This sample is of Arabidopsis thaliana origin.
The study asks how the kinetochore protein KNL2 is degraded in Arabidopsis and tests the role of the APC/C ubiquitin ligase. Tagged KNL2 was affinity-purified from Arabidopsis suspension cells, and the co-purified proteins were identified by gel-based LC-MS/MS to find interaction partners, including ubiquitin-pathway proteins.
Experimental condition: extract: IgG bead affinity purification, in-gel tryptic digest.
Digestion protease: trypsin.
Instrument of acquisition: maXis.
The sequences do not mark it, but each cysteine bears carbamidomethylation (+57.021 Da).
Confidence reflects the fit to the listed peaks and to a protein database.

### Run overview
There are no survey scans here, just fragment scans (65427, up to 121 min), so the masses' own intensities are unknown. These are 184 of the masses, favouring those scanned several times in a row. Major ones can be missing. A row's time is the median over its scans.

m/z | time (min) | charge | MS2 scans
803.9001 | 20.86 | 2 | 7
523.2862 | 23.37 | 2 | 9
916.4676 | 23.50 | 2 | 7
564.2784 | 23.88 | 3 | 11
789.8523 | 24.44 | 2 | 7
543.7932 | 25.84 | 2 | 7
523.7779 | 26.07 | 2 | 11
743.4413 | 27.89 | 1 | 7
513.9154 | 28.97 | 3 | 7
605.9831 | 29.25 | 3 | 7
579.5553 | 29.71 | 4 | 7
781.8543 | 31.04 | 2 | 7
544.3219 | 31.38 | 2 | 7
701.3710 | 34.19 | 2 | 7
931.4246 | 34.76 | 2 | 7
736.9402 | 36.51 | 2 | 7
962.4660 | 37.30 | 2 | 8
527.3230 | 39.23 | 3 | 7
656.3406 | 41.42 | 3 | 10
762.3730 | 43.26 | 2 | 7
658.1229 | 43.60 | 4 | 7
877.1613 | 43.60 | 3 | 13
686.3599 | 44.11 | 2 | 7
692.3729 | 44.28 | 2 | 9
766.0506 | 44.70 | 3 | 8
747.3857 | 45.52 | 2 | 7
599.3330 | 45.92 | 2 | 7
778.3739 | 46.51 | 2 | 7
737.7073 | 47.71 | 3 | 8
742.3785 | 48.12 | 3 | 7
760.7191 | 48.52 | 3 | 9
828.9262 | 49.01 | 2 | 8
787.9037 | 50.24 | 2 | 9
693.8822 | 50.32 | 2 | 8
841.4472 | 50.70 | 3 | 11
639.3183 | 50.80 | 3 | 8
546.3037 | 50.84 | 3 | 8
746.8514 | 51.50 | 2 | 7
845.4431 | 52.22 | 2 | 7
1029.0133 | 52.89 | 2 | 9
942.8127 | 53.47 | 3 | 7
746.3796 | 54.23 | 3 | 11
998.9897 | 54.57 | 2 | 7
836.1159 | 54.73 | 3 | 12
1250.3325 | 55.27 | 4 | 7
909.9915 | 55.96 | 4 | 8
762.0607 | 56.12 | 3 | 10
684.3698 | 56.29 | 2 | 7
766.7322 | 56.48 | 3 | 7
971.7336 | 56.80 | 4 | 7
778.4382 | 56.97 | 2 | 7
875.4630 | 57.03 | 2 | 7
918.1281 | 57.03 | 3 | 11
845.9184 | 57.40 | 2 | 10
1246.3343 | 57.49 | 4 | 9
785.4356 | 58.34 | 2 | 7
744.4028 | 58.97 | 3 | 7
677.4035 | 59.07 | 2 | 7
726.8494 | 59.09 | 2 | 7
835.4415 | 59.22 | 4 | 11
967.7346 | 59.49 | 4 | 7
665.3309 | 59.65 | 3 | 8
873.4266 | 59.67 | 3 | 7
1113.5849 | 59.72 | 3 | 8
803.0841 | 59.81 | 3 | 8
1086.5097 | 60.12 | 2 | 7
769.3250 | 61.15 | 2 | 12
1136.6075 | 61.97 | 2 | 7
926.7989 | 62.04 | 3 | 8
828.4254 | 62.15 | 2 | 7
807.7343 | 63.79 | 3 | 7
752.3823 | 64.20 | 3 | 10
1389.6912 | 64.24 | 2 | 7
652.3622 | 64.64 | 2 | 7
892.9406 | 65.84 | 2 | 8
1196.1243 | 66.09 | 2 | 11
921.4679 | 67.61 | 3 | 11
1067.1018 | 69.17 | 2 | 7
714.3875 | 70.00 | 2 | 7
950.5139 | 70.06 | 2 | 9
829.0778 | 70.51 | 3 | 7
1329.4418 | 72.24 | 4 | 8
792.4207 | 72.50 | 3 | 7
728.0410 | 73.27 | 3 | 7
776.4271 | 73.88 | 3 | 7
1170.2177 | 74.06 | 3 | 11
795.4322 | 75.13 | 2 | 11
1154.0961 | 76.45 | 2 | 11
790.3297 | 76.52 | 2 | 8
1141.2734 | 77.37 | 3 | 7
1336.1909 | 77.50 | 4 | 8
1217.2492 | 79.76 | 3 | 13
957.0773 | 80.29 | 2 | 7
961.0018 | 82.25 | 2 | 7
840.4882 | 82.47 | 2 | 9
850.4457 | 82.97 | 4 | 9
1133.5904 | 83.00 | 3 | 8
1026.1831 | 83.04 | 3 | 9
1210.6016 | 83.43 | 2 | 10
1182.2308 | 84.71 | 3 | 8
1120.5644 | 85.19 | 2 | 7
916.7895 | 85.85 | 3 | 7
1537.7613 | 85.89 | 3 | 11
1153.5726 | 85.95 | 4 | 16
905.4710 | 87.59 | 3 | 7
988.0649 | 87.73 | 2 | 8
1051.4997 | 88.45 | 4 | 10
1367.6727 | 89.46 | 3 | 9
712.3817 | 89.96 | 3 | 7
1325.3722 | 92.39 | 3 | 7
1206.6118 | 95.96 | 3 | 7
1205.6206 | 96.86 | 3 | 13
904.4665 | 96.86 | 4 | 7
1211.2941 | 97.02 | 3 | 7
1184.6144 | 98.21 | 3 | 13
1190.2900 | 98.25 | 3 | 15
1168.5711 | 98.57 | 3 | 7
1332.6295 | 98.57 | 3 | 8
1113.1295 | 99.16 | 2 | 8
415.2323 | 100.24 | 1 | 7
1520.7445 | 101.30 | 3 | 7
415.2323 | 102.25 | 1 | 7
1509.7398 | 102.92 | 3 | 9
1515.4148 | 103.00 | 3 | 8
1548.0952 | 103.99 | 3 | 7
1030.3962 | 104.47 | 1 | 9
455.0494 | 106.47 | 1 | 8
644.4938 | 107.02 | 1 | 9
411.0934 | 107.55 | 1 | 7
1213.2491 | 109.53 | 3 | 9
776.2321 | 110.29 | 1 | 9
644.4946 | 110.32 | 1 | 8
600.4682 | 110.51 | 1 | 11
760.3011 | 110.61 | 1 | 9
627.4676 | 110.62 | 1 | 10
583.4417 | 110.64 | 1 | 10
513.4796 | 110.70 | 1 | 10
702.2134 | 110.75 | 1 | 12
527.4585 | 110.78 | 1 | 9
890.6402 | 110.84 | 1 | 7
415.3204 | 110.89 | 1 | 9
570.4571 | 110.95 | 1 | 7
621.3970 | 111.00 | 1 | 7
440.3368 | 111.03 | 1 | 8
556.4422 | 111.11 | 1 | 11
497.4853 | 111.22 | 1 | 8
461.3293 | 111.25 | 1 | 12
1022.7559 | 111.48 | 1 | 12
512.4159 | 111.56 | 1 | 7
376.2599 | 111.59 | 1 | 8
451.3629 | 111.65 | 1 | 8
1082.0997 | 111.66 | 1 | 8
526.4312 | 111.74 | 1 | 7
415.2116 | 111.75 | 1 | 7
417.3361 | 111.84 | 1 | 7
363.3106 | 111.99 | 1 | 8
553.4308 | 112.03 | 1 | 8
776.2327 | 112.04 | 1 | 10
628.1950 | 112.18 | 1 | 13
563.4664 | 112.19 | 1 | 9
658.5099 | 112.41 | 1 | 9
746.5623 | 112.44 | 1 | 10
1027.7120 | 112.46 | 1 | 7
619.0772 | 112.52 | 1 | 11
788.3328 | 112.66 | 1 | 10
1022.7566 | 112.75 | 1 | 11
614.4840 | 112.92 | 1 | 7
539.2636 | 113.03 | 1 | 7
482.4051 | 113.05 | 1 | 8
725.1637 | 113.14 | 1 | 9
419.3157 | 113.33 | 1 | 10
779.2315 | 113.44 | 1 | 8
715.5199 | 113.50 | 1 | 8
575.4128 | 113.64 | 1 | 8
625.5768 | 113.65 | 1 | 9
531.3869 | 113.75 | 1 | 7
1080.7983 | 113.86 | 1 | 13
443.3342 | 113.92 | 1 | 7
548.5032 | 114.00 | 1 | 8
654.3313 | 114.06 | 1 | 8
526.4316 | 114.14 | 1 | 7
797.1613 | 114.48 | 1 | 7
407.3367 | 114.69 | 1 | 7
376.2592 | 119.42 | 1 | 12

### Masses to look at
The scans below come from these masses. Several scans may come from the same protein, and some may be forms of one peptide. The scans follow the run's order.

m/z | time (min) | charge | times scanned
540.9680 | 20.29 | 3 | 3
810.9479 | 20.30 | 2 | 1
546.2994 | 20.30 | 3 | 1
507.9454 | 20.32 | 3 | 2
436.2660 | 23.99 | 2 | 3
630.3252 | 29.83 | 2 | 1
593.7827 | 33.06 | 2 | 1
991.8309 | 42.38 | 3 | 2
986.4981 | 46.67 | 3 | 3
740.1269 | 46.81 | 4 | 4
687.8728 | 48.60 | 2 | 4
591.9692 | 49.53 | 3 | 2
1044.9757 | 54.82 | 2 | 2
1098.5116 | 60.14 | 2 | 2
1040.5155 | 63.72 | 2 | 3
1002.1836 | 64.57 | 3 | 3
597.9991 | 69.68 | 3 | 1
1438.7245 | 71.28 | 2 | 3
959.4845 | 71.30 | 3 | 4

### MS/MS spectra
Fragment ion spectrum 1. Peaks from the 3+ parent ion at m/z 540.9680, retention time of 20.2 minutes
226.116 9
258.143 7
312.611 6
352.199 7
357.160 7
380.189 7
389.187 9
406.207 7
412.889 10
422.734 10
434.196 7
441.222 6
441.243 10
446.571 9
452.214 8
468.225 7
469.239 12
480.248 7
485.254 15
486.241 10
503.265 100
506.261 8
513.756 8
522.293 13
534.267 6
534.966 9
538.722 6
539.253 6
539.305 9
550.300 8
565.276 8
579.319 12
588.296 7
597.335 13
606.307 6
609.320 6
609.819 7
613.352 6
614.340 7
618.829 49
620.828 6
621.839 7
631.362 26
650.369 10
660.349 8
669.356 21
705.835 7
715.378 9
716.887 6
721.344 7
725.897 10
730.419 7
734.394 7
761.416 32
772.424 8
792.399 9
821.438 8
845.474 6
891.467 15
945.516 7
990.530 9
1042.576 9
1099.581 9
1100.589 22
Labelled peaks:
- 406.207: y3 +QMK
- 503.265: y4 +P
- 631.362: y5 +K
- 730.419: y6 +V
- 422.734: y7 2+ +N
- 945.516: y8 +T
- 1042.576: y9 +P
- 1099.581: y10 +G
- 550.300: y10 2+
- 618.829: y11 2+ +H
- 669.356: y12 2+ +T
- 446.571: y12 3+
- 725.897: y13 2+ +L
- 761.416: y14 2+ +A
- 522.293: b5
- 579.319: b6 +G
- 891.467: b9 +PTN
- 990.530: b10 +V
- 389.187: y3-NH3
- 485.254: y4-H2O
- 486.241: y4-NH3
- 614.340: y5-NH3
- 609.819: y11-H2O 2+
- 660.349: y12-H2O 2+
- 716.887: y13-H2O 2+
- 534.966: p-H2O 3+
- 226.116: internal-PQ
- 352.199: internal-LTH
- 357.160: internal-PQM
Rank 1: VALTHGPTNVKPQMK (confidence 99%)

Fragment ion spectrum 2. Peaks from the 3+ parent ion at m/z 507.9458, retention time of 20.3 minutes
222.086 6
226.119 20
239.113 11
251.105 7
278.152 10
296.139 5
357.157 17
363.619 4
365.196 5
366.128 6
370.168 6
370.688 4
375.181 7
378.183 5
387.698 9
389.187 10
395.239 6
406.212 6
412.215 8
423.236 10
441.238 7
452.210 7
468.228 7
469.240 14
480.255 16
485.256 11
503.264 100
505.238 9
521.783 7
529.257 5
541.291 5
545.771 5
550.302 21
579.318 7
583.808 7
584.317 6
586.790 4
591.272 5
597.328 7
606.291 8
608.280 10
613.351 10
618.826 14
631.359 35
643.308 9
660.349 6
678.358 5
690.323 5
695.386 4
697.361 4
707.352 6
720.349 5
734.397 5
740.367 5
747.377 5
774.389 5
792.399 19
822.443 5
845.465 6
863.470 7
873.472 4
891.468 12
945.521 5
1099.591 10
Against scan 1, this peptide measures about 99.07 Da lighter. The peaks in common include that scan's y3, y4, y5, y8, y10, y10 2+ and y11 2+. Shifted by that mass: that scan's b5 to 423.236 (b4 here), b6 to 480.255 (b5 here), b9 to 792.399 (b8 here), b10 to 891.468 (b9 here).
Labelled peaks:
- 278.152: y2 +MK
- 406.212: y3 +Q
- 503.264: y4 +P
- 631.359: y5 +K
- 945.521: y8 +TNV
- 521.783: y9 2+ +P
- 1099.591: y10 +G
- 550.302: y10 2+
- 618.826: y11 2+ +H
- 423.236: b4
- 480.255: b5 +G
- 678.358: b7 +PT
- 792.399: b8 +N
- 891.468: b9 +V
- 389.187: y3-NH3
- 485.256: y4-H2O
- 541.291: y10-H2O 2+
- 660.349: b7-H2O
- 774.389: b8-H2O
- 387.698: b8-H2O 2+
- 873.472: b9-H2O
- 395.239: a4
- 863.470: a9
- 226.119: internal-PQ
- 239.113: internal-TH
- 357.157: internal-PQM
Rank 1: ALTHGPTNVKPQMK (confidence 99%)

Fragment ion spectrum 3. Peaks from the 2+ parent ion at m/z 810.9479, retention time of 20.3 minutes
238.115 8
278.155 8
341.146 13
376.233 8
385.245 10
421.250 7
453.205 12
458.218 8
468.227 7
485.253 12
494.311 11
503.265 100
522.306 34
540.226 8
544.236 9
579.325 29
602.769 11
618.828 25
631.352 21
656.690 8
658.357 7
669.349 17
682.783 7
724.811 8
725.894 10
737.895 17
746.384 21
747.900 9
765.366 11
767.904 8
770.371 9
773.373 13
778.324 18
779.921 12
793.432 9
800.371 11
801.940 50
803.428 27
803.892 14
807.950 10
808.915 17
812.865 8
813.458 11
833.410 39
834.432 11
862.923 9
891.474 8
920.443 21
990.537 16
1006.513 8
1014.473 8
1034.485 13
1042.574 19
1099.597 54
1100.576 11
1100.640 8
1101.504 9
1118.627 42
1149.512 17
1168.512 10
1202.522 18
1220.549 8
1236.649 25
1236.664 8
The same neutral mass as scan 1, in a different charge state and at about the same time. Shared peaks include that scan's b10, y4, y5, y9, y10, y11 2+, y12 2+ and y13 2+.
Labelled peaks:
- 278.155: y2 +MK
- 503.265: y4 +PQ
- 631.352: y5 +K
- 1042.574: y9
- 1099.597: y10 +G
- 1236.649: y11 +H
- 618.828: y11 2+
- 669.349: y12 2+ +T
- 725.894: y13 2+ +L
- 385.245: b4
- 522.306: b5 +H
- 579.325: b6 +G
- 891.474: b9 +PTN
- 990.537: b10 +V
- 1118.627: b11 +K
- 737.895: b14 2+ +PQM
- 485.253: y4-H2O
- 658.357: b7-H2O
- 1100.640: b11-H2O
- 494.311: a5
- 801.940: p-H2O 2+
Rank 1: VALTHGPTNVKPQMK (confidence 99%)

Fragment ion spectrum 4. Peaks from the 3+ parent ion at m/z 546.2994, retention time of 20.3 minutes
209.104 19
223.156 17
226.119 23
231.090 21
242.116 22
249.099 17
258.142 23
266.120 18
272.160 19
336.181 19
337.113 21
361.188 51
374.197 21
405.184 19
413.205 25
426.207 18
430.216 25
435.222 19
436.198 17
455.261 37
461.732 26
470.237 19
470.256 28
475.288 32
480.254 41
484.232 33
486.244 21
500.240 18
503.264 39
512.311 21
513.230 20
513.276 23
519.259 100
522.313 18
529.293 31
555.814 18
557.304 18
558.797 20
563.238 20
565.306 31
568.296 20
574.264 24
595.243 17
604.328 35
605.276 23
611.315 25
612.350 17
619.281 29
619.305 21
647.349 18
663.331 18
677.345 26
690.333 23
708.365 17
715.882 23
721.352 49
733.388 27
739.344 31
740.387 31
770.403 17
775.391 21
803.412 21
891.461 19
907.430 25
Compared with scan 1, the neutral mass is about 15.99 Da heavier. Recurring here: that scan's b9. Shifted by that mass, divided by the ion's charge: scan 1's y4 to 519.259, y5 to 647.349, y12 2+ to 677.345.
Labelled peaks:
- 519.259: y4
- 647.349: y5 +K
- 677.345: y12 2+
- 513.276: y14 3+ +AL
- 891.461: b9
- 455.261: y4-CH4SO
Rank 1: VALTHGPTNVKPQM(ox)K (confidence 90%)

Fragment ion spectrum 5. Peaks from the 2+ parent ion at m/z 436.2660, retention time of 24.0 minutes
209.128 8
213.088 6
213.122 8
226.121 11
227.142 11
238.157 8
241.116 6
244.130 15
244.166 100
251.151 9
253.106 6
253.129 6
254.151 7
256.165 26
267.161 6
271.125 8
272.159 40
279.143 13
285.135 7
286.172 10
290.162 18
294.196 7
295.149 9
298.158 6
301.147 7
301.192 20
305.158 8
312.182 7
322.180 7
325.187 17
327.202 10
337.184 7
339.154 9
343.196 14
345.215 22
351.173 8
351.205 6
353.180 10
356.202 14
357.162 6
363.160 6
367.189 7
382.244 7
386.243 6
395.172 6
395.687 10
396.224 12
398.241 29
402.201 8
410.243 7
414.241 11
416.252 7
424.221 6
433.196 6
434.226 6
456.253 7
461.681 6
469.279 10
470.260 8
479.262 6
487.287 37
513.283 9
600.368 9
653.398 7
Labelled peaks:
- 244.166: y2 +PK
- 345.215: y3 +T
- 416.252: y4 +A
- 487.287: y5 +A
- 600.368: y6 +L
- 272.159: b3 +LSA
- 227.142: y2-NH3
- 327.202: y3-H2O
- 398.241: y4-H2O
- 469.279: y5-H2O
- 470.260: y5-NH3
- 653.398: y7-H2O
- 254.151: b3-H2O
- 226.121: internal-AAT-H2O
- 244.130: internal-AAT
- 256.165: internal-ALA
- 343.196: internal-SALA
Rank 1: LSALAATPK (confidence 99%)

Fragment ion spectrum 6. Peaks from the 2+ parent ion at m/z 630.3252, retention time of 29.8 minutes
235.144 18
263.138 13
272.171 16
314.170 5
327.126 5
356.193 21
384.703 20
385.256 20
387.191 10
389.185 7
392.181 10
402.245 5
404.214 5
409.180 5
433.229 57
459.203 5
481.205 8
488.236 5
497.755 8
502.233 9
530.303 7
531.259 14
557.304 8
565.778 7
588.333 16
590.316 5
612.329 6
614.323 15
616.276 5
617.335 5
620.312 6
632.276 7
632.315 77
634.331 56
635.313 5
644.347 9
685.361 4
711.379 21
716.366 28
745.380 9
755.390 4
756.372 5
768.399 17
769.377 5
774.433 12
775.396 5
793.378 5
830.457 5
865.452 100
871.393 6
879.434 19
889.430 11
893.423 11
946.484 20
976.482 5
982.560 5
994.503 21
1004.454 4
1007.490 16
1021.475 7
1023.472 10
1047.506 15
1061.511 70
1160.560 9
Labelled peaks:
- 588.333: y6
- 774.433: y8 +SV
- 946.484: y10 +GN(deam)
- 1061.511: y11 +D
- 531.259: y11 2+
- 1160.560: y12 +V
- 314.170: b3 +VVD
Rank 1: VVDGN(deam)SVGVEGVK (confidence 65%)

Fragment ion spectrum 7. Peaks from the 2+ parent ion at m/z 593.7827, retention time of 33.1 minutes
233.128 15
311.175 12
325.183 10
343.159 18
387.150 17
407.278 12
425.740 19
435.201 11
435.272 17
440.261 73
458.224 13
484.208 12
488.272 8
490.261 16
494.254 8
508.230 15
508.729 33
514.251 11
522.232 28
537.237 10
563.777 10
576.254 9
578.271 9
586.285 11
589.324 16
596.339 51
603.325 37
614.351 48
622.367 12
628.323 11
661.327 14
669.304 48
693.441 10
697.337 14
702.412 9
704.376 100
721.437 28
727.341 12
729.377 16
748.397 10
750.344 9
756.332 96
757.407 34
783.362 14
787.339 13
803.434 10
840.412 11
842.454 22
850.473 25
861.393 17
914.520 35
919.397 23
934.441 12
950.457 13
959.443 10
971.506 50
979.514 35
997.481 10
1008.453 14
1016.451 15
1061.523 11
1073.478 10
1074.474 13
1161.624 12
Labelled peaks:
- 435.201: y3 +CQK
- 522.232: y4 +S
- 669.304: y5 +F
- 756.332: y6 +S
- 919.397: y7 +Y
- 1016.451: y8 +P
- 508.729: y8 2+
- 1073.478: y9 +G
- 537.237: y9 2+
- 1074.474: y9 iso1
Rank 1: LGPYSFSCQK (confidence 99%)
Probable co-eluting peptide: LRPAPSVEEVTYPAPR (3+), giving y4 440.261, y5 603.325, b6 622.367, y6 704.376, b7 721.437, y7 803.434, b8 850.473, b9 979.514, y9 1061.523

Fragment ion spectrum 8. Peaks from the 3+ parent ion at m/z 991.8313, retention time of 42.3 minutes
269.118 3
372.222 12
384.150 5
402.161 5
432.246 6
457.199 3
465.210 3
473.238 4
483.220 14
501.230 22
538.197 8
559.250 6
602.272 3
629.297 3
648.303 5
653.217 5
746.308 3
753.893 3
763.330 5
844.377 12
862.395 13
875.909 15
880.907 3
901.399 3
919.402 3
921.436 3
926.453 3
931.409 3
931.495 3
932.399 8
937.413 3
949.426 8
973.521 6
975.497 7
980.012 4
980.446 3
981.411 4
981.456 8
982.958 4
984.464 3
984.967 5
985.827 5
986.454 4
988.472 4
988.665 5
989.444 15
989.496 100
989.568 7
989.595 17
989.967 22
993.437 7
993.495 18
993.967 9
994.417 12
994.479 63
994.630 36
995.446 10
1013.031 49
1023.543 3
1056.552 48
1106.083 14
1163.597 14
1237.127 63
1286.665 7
Labelled peaks:
- 372.222: y3 +PQK
- 1013.031: y18 2+
- 1056.552: y19 2+ +S
- 1106.083: y20 2+ +V
- 1163.597: y21 2+ +D
- 1237.127: y22 2+ +F
- 1286.665: y23 2+ +V
- 402.161: b4
- 501.230: b5 +V
- 648.303: b6 +F
- 763.330: b7 +D
- 862.395: b8 +V
- 949.426: b9 +S
- 384.150: b4-H2O
- 483.220: b5-H2O
- 746.308: b7-NH3
- 844.377: b8-H2O
- 931.409: b9-H2O
- 932.399: b9-NH3
- 473.238: a5
- 921.436: a9
- 985.827: p-H2O 3+
Rank 1: GENTVFDVSPPVM(ox)PVSVEHQHVTVPQK (confidence 90%)

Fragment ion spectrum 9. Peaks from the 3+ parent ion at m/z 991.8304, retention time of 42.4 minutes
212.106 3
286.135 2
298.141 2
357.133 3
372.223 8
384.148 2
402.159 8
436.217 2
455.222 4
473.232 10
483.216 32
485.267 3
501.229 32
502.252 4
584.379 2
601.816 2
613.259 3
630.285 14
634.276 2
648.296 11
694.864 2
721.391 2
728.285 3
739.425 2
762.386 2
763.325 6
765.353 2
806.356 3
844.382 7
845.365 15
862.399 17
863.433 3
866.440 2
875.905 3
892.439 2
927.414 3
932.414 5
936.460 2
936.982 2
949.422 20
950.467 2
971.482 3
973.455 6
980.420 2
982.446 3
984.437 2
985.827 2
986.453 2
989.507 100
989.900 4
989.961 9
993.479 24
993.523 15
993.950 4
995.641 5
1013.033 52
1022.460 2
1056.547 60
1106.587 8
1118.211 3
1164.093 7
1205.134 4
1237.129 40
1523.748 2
Same precursor as scan 8 and at about the same time. Shared peaks include that scan's b6, b7, b8, b9, y3, y18 2+, y19 2+ and y22 2+.
Labelled peaks:
- 372.223: y3 +PQK
- 601.816: y10 2+
- 694.864: y12 2+ +SV
- 866.440: y15 2+ +M(ox)PV
- 1013.033: y18 2+ +PPV
- 1056.547: y19 2+ +S
- 1237.129: y22 2+ +FDV
- 402.159: b4
- 501.229: b5 +V
- 648.296: b6 +F
- 763.325: b7 +D
- 862.399: b8 +V
- 949.422: b9 +S
- 1205.134: y22-CH4SO 2+
- 384.148: b4-H2O
- 483.216: b5-H2O
- 630.285: b6-H2O
- 844.382: b8-H2O
- 845.365: b8-NH3
- 473.232: a5
- 985.827: p-H2O 3+
- 502.252: internal-HQHV
Rank 1: GENTVFDVSPPVM(ox)PVSVEHQHVTVPQK (confidence 90%)

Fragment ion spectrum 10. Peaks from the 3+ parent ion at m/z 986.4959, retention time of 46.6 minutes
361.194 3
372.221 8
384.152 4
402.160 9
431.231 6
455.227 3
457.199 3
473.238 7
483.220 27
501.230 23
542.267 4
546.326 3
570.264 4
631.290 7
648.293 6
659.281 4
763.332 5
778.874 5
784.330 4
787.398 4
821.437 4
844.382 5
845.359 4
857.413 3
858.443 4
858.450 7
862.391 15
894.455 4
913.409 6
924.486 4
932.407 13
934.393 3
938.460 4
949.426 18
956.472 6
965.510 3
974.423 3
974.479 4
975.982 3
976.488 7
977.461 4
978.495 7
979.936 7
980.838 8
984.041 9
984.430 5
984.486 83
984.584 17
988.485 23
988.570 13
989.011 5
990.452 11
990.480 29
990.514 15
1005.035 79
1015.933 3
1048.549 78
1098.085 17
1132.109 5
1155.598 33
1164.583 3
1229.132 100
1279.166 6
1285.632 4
Against scan 9, the neutral mass is about 16.00 Da lighter. Shared peaks include scan 9's b4, b5, b6, b7, b8, b9 and y3. Shifted by that mass, divided by the ion's charge: that scan's y15 2+ to 858.450, y18 2+ to 1005.035, y19 2+ to 1048.549, y22 2+ to 1229.132.
Labelled peaks:
- 372.221: y3 +PQK
- 858.450: y15 2+
- 1005.035: y18 2+ +PPV
- 1048.549: y19 2+ +S
- 1098.085: y20 2+ +V
- 1155.598: y21 2+ +D
- 1229.132: y22 2+ +F
- 402.160: b4
- 501.230: b5 +V
- 648.293: b6 +F
- 763.332: b7 +D
- 862.391: b8 +V
- 949.426: b9 +S
- 384.152: b4-H2O
- 483.220: b5-H2O
- 844.382: b8-H2O
- 845.359: b8-NH3
- 932.407: b9-NH3
- 473.238: a5
Rank 1: GENTVFDVSPPVMPVSVEHQHVTVPQK (confidence 90%)

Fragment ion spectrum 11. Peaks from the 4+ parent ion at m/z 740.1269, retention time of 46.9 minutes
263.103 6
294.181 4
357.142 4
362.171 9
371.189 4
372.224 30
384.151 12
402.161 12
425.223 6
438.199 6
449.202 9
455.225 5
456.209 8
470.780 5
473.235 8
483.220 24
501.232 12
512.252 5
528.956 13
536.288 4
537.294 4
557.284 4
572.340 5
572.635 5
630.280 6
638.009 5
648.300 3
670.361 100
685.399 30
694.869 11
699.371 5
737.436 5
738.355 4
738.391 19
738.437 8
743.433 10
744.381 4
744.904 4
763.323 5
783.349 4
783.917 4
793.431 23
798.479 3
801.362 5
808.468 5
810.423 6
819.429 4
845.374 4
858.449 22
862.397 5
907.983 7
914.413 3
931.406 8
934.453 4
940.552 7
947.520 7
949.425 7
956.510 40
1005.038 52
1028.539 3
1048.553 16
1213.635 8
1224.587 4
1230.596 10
Same neutral mass as scan 10, at another charge and at about the same time. Recurring here: scan 10's b6, b7, b8, b9, y3, y15 2+, y18 2+ and y19 2+.
Labelled peaks:
- 372.224: y3 +PQK
- 572.340: y5 +TV
- 808.468: y7 +HV
- 537.294: y9 2+ +HQ
- 694.869: y12 2+ +SVE
- 528.956: y14 3+ +PV
- 858.449: y15 2+ +M
- 572.635: y15 3+
- 907.983: y16 2+ +V
- 956.510: y17 2+ +P
- 638.009: y17 3+
- 1005.038: y18 2+ +P
- 670.361: y18 3+
- 1048.553: y19 2+ +S
- 699.371: y19 3+
- 402.161: b4
- 501.232: b5 +V
- 648.300: b6 +F
- 763.323: b7 +D
- 862.397: b8 +V
- 949.425: b9 +S
- 783.917: y14-H2O 2+
- 384.151: b4-H2O
- 483.220: b5-H2O
- 845.374: b8-NH3
- 1224.587: b12-H2O
- 473.235: a5
- 263.103: internal-FD
- 294.181: internal-PPV
- 362.171: internal-VFD
- 425.223: internal-PPVM
- 449.202: internal-FDVS
Rank 1: GENTVFDVSPPVMPVSVEHQHVTVPQK (confidence 99%)

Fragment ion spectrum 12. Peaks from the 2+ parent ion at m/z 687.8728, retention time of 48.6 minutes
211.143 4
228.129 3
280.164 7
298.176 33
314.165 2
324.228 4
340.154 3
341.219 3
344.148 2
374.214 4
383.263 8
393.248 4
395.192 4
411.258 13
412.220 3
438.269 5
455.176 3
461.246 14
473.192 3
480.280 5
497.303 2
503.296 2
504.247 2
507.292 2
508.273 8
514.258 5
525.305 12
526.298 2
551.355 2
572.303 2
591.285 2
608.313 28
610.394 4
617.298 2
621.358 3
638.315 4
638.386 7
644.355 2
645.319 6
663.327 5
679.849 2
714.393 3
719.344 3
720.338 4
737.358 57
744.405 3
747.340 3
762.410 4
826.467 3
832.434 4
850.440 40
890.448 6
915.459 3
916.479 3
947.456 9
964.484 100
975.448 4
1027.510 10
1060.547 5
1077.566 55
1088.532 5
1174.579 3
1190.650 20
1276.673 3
Labelled peaks:
- 374.214: y3 +QAR
- 461.246: y4 +S
- 608.313: y5 +F
- 737.358: y6 +E
- 850.440: y7 +I
- 964.484: y8 +N
- 1077.566: y9 +L
- 1190.650: y10 +L
- 644.355: y11 2+ +P
- 298.176: b3 +SPL
- 411.258: b4 +L
- 525.305: b5 +N
- 638.386: b6 +I
- 591.285: y5-NH3
- 719.344: y6-H2O
- 832.434: y7-H2O
- 947.456: y8-NH3
- 1060.547: y9-NH3
- 280.164: b3-H2O
- 393.248: b4-H2O
- 507.292: b5-H2O
- 508.273: b5-NH3
- 621.358: b6-NH3
- 383.263: a4
- 610.394: a6
- 211.143: internal-PL
- 324.228: internal-PLL
- 341.219: internal-LLN
- 438.269: internal-PLLN
- 504.247: internal-NIEF
- 551.355: internal-PLLNI
Rank 1: SPLLNIEFSQAR (confidence 99%)

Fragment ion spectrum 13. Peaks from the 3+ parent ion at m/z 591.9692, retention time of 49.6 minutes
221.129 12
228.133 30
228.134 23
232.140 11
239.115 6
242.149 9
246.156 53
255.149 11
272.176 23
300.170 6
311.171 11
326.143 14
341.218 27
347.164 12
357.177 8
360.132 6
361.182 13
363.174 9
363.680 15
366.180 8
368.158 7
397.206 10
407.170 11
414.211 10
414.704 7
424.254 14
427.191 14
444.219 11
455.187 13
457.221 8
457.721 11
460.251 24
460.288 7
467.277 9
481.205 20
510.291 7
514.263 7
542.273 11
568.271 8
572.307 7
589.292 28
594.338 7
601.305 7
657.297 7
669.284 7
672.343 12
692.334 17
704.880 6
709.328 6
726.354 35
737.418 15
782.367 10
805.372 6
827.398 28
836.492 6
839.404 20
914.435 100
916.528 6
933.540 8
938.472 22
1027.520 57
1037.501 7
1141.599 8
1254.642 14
Labelled peaks:
- 246.156: y2 +AR
- 361.182: y3 +D
- 460.251: y4 +V
- 589.292: y5 +E
- 726.354: y6 +H
- 363.680: y6 2+
- 827.398: y7 +T
- 414.211: y7 2+
- 914.435: y8 +S
- 457.721: y8 2+
- 1027.520: y9 +I
- 514.263: y9 2+
- 1254.642: y11 +NI
- 407.170: b3 +GYW
- 709.328: y6-NH3
- 228.134: internal-IN
- 239.115: internal-TH
- 272.176: internal-WI-CO
- 300.170: internal-WI
- 326.143: internal-STH
- 341.218: internal-INI
- 368.158: internal-THE
- 455.187: internal-STHE
- 481.205: internal-HEVD
Rank 1: GYWINIISTHEVDAR (confidence 99%)

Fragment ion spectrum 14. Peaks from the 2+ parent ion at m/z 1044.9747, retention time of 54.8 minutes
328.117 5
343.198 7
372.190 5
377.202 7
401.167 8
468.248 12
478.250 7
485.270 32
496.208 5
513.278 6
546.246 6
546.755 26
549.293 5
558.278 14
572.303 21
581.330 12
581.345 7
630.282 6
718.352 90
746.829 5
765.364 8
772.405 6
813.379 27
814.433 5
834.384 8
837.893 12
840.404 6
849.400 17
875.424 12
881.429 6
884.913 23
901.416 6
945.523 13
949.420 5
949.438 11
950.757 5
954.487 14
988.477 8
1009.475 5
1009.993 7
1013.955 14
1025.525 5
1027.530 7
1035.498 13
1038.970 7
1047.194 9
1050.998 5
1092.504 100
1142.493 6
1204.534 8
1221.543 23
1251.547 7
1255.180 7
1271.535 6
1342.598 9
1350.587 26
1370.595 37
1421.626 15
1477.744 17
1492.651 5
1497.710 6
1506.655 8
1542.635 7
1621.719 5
Labelled peaks:
- 718.352: y6
- 1142.493: b10
- 1271.535: b11 +E
- 1370.595: b12 +V
- 1621.719: b15 +PPG
- 1342.598: a12
Rank 1: LTDETGAFCFEVPPGEYR with an M+1 precursor (confidence 35%)

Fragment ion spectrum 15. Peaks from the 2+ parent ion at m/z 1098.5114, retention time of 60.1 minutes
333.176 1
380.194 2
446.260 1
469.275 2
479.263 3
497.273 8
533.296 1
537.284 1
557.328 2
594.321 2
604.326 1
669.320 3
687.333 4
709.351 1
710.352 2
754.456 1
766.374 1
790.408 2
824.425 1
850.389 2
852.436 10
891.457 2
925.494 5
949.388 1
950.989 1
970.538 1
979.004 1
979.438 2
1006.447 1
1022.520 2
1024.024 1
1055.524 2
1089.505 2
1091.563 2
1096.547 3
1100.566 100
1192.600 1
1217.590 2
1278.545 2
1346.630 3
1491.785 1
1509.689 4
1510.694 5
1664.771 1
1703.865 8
Labelled peaks:
- 333.176: y3 +GEK
- 446.260: y4 +L
- 533.296: y5 +S
- 604.326: y6 +A
- 790.408: y7 +W
- 891.457: y8 +T
- 1217.590: y10 +YY
- 1346.630: y11 +E
- 1509.689: y12 +Y
- 1006.447: y18 2+
- 687.333: b8
- 850.389: b9 +Y
- 979.438: b10 +E
- 669.320: b8-H2O
- 1089.505: p-H2O 2+
- 1510.694: y12 iso1
Rank 1: LASDGSGVYEYYTWASLGEK (confidence 99%)

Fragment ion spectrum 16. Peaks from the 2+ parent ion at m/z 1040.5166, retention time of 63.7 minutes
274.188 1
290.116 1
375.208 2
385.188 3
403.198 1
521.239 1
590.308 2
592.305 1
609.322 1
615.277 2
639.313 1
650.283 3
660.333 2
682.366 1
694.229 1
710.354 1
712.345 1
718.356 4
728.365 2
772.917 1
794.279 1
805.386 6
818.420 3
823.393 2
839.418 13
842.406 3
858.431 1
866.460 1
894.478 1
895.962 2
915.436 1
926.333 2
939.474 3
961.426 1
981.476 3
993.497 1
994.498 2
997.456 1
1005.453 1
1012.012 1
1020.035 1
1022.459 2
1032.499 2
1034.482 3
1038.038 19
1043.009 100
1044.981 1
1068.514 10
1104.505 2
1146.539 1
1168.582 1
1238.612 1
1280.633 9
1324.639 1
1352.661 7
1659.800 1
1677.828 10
Labelled peaks:
- 274.188: y2 +VR
- 590.308: y5 +CGV
- 818.420: y7 +DI
- 981.476: y8 +Y
- 1068.514: y9 +S
- 1238.612: y11 +AV
- 1352.661: y12 +N
- 1677.828: y15 +PDI
- 839.418: y15 2+
- 895.962: y16 2+ +L
- 939.474: y17 2+ +S
- 290.116: b3 +MAS
- 403.198: b4 +L
- 615.277: b6 +PD
- 728.365: b7 +I
- 842.406: b8 +N
- 1659.800: y15-H2O
- 385.188: b4-H2O
- 710.354: b7-H2O
- 994.498: b10-H2O
- 375.208: a4
Rank 1: MASLPDINAVSYDICGVVR (confidence 99%)

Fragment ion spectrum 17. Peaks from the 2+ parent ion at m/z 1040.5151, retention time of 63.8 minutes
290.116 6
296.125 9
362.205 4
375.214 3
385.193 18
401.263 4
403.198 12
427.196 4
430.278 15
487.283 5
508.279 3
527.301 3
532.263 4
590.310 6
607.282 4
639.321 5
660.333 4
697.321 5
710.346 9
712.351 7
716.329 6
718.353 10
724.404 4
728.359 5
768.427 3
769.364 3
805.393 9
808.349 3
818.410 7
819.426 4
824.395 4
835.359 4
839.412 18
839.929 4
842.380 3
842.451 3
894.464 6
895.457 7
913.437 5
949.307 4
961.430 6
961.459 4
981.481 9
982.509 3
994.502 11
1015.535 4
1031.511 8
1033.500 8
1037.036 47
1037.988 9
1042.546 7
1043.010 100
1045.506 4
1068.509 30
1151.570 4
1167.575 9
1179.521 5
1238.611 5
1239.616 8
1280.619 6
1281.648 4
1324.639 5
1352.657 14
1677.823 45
The same precursor as scan 16 and at about the same time. Recurring here: scan 16's y5, y7, y8, y9, y11, y12, y15 and y15 2+.
Labelled peaks:
- 430.278: y4
- 590.310: y5 +C
- 818.410: y7 +DI
- 981.481: y8 +Y
- 1068.509: y9 +S
- 1167.575: y10 +V
- 1238.611: y11 +A
- 1352.657: y12 +N
- 1677.823: y15 +PDI
- 839.412: y15 2+
- 290.116: b3 +MAS
- 403.198: b4 +L
- 728.359: b7 +PDI
- 913.437: b9 +NA
- 385.193: b4-H2O
- 710.346: b7-H2O
- 824.395: b8-H2O
- 994.502: b10-H2O
- 1031.511: p-H2O 2+
Rank 1: MASLPDINAVSYDICGVVR (confidence 99%)

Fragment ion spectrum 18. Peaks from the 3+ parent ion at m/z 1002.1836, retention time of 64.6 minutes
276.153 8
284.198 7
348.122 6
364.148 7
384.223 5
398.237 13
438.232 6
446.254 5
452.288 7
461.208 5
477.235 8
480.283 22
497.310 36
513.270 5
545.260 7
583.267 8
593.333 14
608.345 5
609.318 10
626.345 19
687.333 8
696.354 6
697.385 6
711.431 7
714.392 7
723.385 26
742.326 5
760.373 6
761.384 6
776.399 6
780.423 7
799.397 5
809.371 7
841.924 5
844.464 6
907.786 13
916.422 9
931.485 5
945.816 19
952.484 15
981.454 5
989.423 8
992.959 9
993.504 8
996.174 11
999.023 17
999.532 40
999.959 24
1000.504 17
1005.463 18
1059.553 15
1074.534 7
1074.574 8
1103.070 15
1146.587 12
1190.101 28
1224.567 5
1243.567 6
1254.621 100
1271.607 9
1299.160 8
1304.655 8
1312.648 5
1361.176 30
Labelled peaks:
- 723.385: y12 2+
- 952.484: y16 2+
- 1059.553: y18 2+ +TI
- 1103.070: y19 2+ +S
- 1146.587: y20 2+ +S
- 1190.101: y21 2+ +S
- 1254.621: y22 2+ +E
- 1361.176: y24 2+ +NV
- 907.786: y24 3+
- 284.198: b3 +GLI
- 398.237: b4 +N
- 497.310: b5 +V
- 626.345: b6 +E
- 480.283: b5-NH3
- 608.345: b6-H2O
- 609.318: b6-NH3
- 696.354: b7-NH3
- 996.174: p-H2O 3+
Rank 1: GLINVESSSTIESELPENFIVDIQDKK (confidence 90%)

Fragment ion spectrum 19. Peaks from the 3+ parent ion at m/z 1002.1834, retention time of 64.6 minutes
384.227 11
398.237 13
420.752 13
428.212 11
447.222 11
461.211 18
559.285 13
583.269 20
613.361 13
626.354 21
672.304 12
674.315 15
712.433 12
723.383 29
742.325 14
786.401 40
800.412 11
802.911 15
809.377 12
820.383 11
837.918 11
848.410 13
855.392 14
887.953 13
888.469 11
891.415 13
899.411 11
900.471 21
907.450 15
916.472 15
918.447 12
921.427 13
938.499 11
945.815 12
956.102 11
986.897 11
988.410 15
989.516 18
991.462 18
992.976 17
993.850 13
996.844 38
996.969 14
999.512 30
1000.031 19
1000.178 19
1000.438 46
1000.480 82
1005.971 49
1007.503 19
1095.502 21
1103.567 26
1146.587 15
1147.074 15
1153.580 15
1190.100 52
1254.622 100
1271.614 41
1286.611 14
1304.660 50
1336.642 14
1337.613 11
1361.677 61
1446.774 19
The same precursor as scan 18 and at about the same time. The peaks in common include scan 18's b4, b6, y12 2+, y20 2+, y21 2+ and y22 2+.
Labelled peaks:
- 723.383: y12 2+
- 887.953: y15 2+ +SEL
- 1146.587: y20 2+
- 1190.100: y21 2+ +S
- 1254.622: y22 2+ +E
- 398.237: b4
- 626.354: b6 +VE
- 800.412: b8 +SS
- 613.361: y5-H2O
- 1000.031: y17-H2O 2+
Rank 1: GLINVESSSTIESELPENFIVDIQDKK (confidence 90%)

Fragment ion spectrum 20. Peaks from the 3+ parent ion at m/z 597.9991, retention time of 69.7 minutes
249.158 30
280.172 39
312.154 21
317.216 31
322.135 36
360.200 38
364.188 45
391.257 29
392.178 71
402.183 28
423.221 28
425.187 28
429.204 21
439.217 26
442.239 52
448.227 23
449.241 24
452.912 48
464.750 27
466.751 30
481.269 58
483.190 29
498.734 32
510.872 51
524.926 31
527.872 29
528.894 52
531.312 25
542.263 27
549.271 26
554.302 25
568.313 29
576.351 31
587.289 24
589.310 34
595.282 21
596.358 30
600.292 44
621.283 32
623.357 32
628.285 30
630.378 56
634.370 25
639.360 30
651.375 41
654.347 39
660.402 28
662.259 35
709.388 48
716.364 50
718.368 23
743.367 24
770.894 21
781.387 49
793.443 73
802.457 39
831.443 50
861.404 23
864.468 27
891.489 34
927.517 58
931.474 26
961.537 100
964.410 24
Labelled peaks:
- 317.216: y3 +AVK
- 531.312: y5 +DV
- 630.378: y6 +V
- 793.443: y7 +Y
- 864.468: y8 +A
- 961.537: y9 +P
- 481.269: y9 2+
- 718.368: b7
Rank 1: GASELLFLPAYVDVAVK (confidence 90%)

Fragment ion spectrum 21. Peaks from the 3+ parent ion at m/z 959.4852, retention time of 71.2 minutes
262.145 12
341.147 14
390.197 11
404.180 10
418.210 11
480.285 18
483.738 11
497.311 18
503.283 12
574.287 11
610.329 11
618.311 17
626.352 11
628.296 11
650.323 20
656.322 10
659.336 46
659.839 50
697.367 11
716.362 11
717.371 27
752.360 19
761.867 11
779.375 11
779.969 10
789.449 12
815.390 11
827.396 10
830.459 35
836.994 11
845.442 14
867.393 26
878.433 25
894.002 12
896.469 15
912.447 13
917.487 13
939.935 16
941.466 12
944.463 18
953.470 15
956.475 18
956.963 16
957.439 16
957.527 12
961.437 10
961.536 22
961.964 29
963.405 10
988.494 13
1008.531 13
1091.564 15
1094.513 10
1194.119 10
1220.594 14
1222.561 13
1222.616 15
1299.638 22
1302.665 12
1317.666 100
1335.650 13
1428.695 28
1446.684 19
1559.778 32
Relative to scan 18, this peptide measures about 128.10 Da lighter. Recurring here: that scan's b5 and b6. Shifted by that mass, divided by the ion's charge: that scan's y12 2+ to 659.336 (y11 2+ here).
Labelled peaks:
- 262.145: y2 +DK
- 390.197: y3 +Q
- 503.283: y4 +I
- 618.311: y5 +D
- 717.371: y6 +V
- 830.459: y7 +I
- 1091.564: y9 +NF
- 1220.594: y10 +E
- 659.336: y11 2+ +P
- 497.311: b5
- 626.352: b6 +E
- 988.494: b10
- 1317.666: b13 +IES
- 1446.684: b14 +E
- 1559.778: b15 +L
- 650.323: y11-H2O 2+
- 815.390: y14-NH3 2+
- 480.285: b5-NH3
- 1299.638: b13-H2O
- 1428.695: b14-H2O
- 953.470: p-H2O 3+
- 341.147: internal-PEN
- 659.839: y11 2+ iso1
Rank 1: GLINVESSSTIESELPENFIVDIQDK (confidence 99%)

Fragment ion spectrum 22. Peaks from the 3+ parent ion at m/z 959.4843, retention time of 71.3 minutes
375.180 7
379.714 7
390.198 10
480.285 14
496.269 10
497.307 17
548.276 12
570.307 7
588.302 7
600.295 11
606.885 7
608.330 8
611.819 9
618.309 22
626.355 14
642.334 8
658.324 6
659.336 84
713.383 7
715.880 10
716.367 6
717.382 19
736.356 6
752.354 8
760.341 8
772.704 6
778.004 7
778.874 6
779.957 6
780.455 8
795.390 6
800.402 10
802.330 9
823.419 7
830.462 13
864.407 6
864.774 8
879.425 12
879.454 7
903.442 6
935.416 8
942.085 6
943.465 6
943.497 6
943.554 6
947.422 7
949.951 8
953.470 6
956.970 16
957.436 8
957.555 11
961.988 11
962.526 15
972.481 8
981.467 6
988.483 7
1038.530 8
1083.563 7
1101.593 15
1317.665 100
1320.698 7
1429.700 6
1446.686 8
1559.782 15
The same precursor as scan 21 and at about the same time. Recurring here: scan 21's b13, b14, b15, y3, y5, y6, y7 and y11 2+.
Labelled peaks:
- 390.198: y3 +QDK
- 618.309: y5 +DI
- 717.382: y6 +V
- 830.462: y7 +I
- 659.336: y11 2+
- 715.880: y12 2+ +L
- 497.307: b5
- 626.355: b6 +E
- 713.383: b7 +S
- 800.402: b8 +S
- 988.483: b10 +ST
- 1101.593: b11 +I
- 1317.665: b13 +ES
- 1446.686: b14 +E
- 1559.782: b15 +L
- 600.295: y5-H2O
- 879.425: y15-H2O 2+
- 480.285: b5-NH3
- 608.330: b6-H2O
- 1083.563: b11-H2O
- 953.470: p-H2O 3+
Rank 1: GLINVESSSTIESELPENFIVDIQDK (confidence 99%)

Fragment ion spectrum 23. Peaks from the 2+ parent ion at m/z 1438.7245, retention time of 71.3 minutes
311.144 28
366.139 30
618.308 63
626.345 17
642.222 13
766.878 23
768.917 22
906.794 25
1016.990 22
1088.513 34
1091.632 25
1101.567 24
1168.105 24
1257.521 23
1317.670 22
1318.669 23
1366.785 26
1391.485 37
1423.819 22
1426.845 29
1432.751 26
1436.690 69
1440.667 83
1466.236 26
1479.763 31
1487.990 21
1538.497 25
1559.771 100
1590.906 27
The same neutral mass as scan 21, in a different charge state and at about the same time. Recurring here: scan 21's b6, b13, b15 and y5.
Labelled peaks:
- 618.308: y5
- 626.345: b6
- 1101.567: b11
- 1317.670: b13 +ES
- 1559.771: b15 +EL
- 1318.669: b13 iso1
Rank 1: GLINVESSSTIESELPENFIVDIQDK (confidence 60%)

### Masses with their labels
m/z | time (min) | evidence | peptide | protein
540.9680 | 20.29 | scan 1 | VALTHGPTNVKPQMK | Carbohydrate-binding-like fold (A0A178VGR0)
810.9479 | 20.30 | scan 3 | VALTHGPTNVKPQMK | Carbohydrate-binding-like fold (A0A178VGR0)
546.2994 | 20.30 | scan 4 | VALTHGPTNVKPQM(ox)K | Carbohydrate-binding-like fold (A0A178VGR0)
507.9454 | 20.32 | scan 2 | ALTHGPTNVKPQMK | Carbohydrate-binding-like fold (A0A178VGR0)
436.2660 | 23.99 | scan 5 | LSALAATPK | Carbohydrate-binding-like fold (A0A178VGR0)
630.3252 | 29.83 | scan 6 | VVDGN(deam)SVGVEGVK (uncertain) | Carbohydrate-binding-like fold (A0A178VGR0), if the peptide is right
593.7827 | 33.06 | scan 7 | LGPYSFSCQK | Carbohydrate-binding-like fold (A0A178VGR0)
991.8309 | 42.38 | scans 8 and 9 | GENTVFDVSPPVM(ox)PVSVEHQHVTVPQK | Carbohydrate-binding-like fold (A0A178VGR0)
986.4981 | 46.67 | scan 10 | GENTVFDVSPPVMPVSVEHQHVTVPQK | Carbohydrate-binding-like fold (A0A178VGR0)
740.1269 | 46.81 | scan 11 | GENTVFDVSPPVMPVSVEHQHVTVPQK | Carbohydrate-binding-like fold (A0A178VGR0)
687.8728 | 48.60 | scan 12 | SPLLNIEFSQAR | Carbohydrate-binding-like fold (A0A178VGR0)
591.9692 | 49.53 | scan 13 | GYWINIISTHEVDAR | Carbohydrate-binding-like fold (A0A178VGR0)
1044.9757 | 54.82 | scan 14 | LTDETGAFCFEVPPGEYR with an M+1 precursor (only a guess) | Carbohydrate-binding-like fold (A0A178VGR0), if the peptide is right
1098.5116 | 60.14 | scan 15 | LASDGSGVYEYYTWASLGEK | Carbohydrate-binding-like fold (A0A178VGR0)
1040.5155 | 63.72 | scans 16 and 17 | MASLPDINAVSYDICGVVR | Carbohydrate-binding-like fold (A0A178VGR0)
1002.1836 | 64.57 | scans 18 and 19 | GLINVESSSTIESELPENFIVDIQDKK | Carbohydrate-binding-like fold (A0A178VGR0)
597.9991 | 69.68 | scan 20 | GASELLFLPAYVDVAVK | Carbohydrate-binding-like fold (A0A178VGR0)
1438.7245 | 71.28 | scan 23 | GLINVESSSTIESELPENFIVDIQDK (uncertain) | Carbohydrate-binding-like fold (A0A178VGR0), if the peptide is right
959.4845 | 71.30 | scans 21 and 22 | GLINVESSSTIESELPENFIVDIQDK | Carbohydrate-binding-like fold (A0A178VGR0)

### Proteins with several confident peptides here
- Scans 1, 2, 3, 4, 5, 7, 8, 9, 10, 11, 12, 13, 15, 16, 17, 18, 19, 20, 21 and 22: 12 peptides of Carbohydrate-binding-like fold (AXX17_At3g56640, A0A178VGR0). These scans cover residues 300-326, 400-418, 428-442, 461-498, 593-607, 672-698, 709-728 and 843-852 of its 1197 residues. Scans 6, 14 and 23 may belong here too.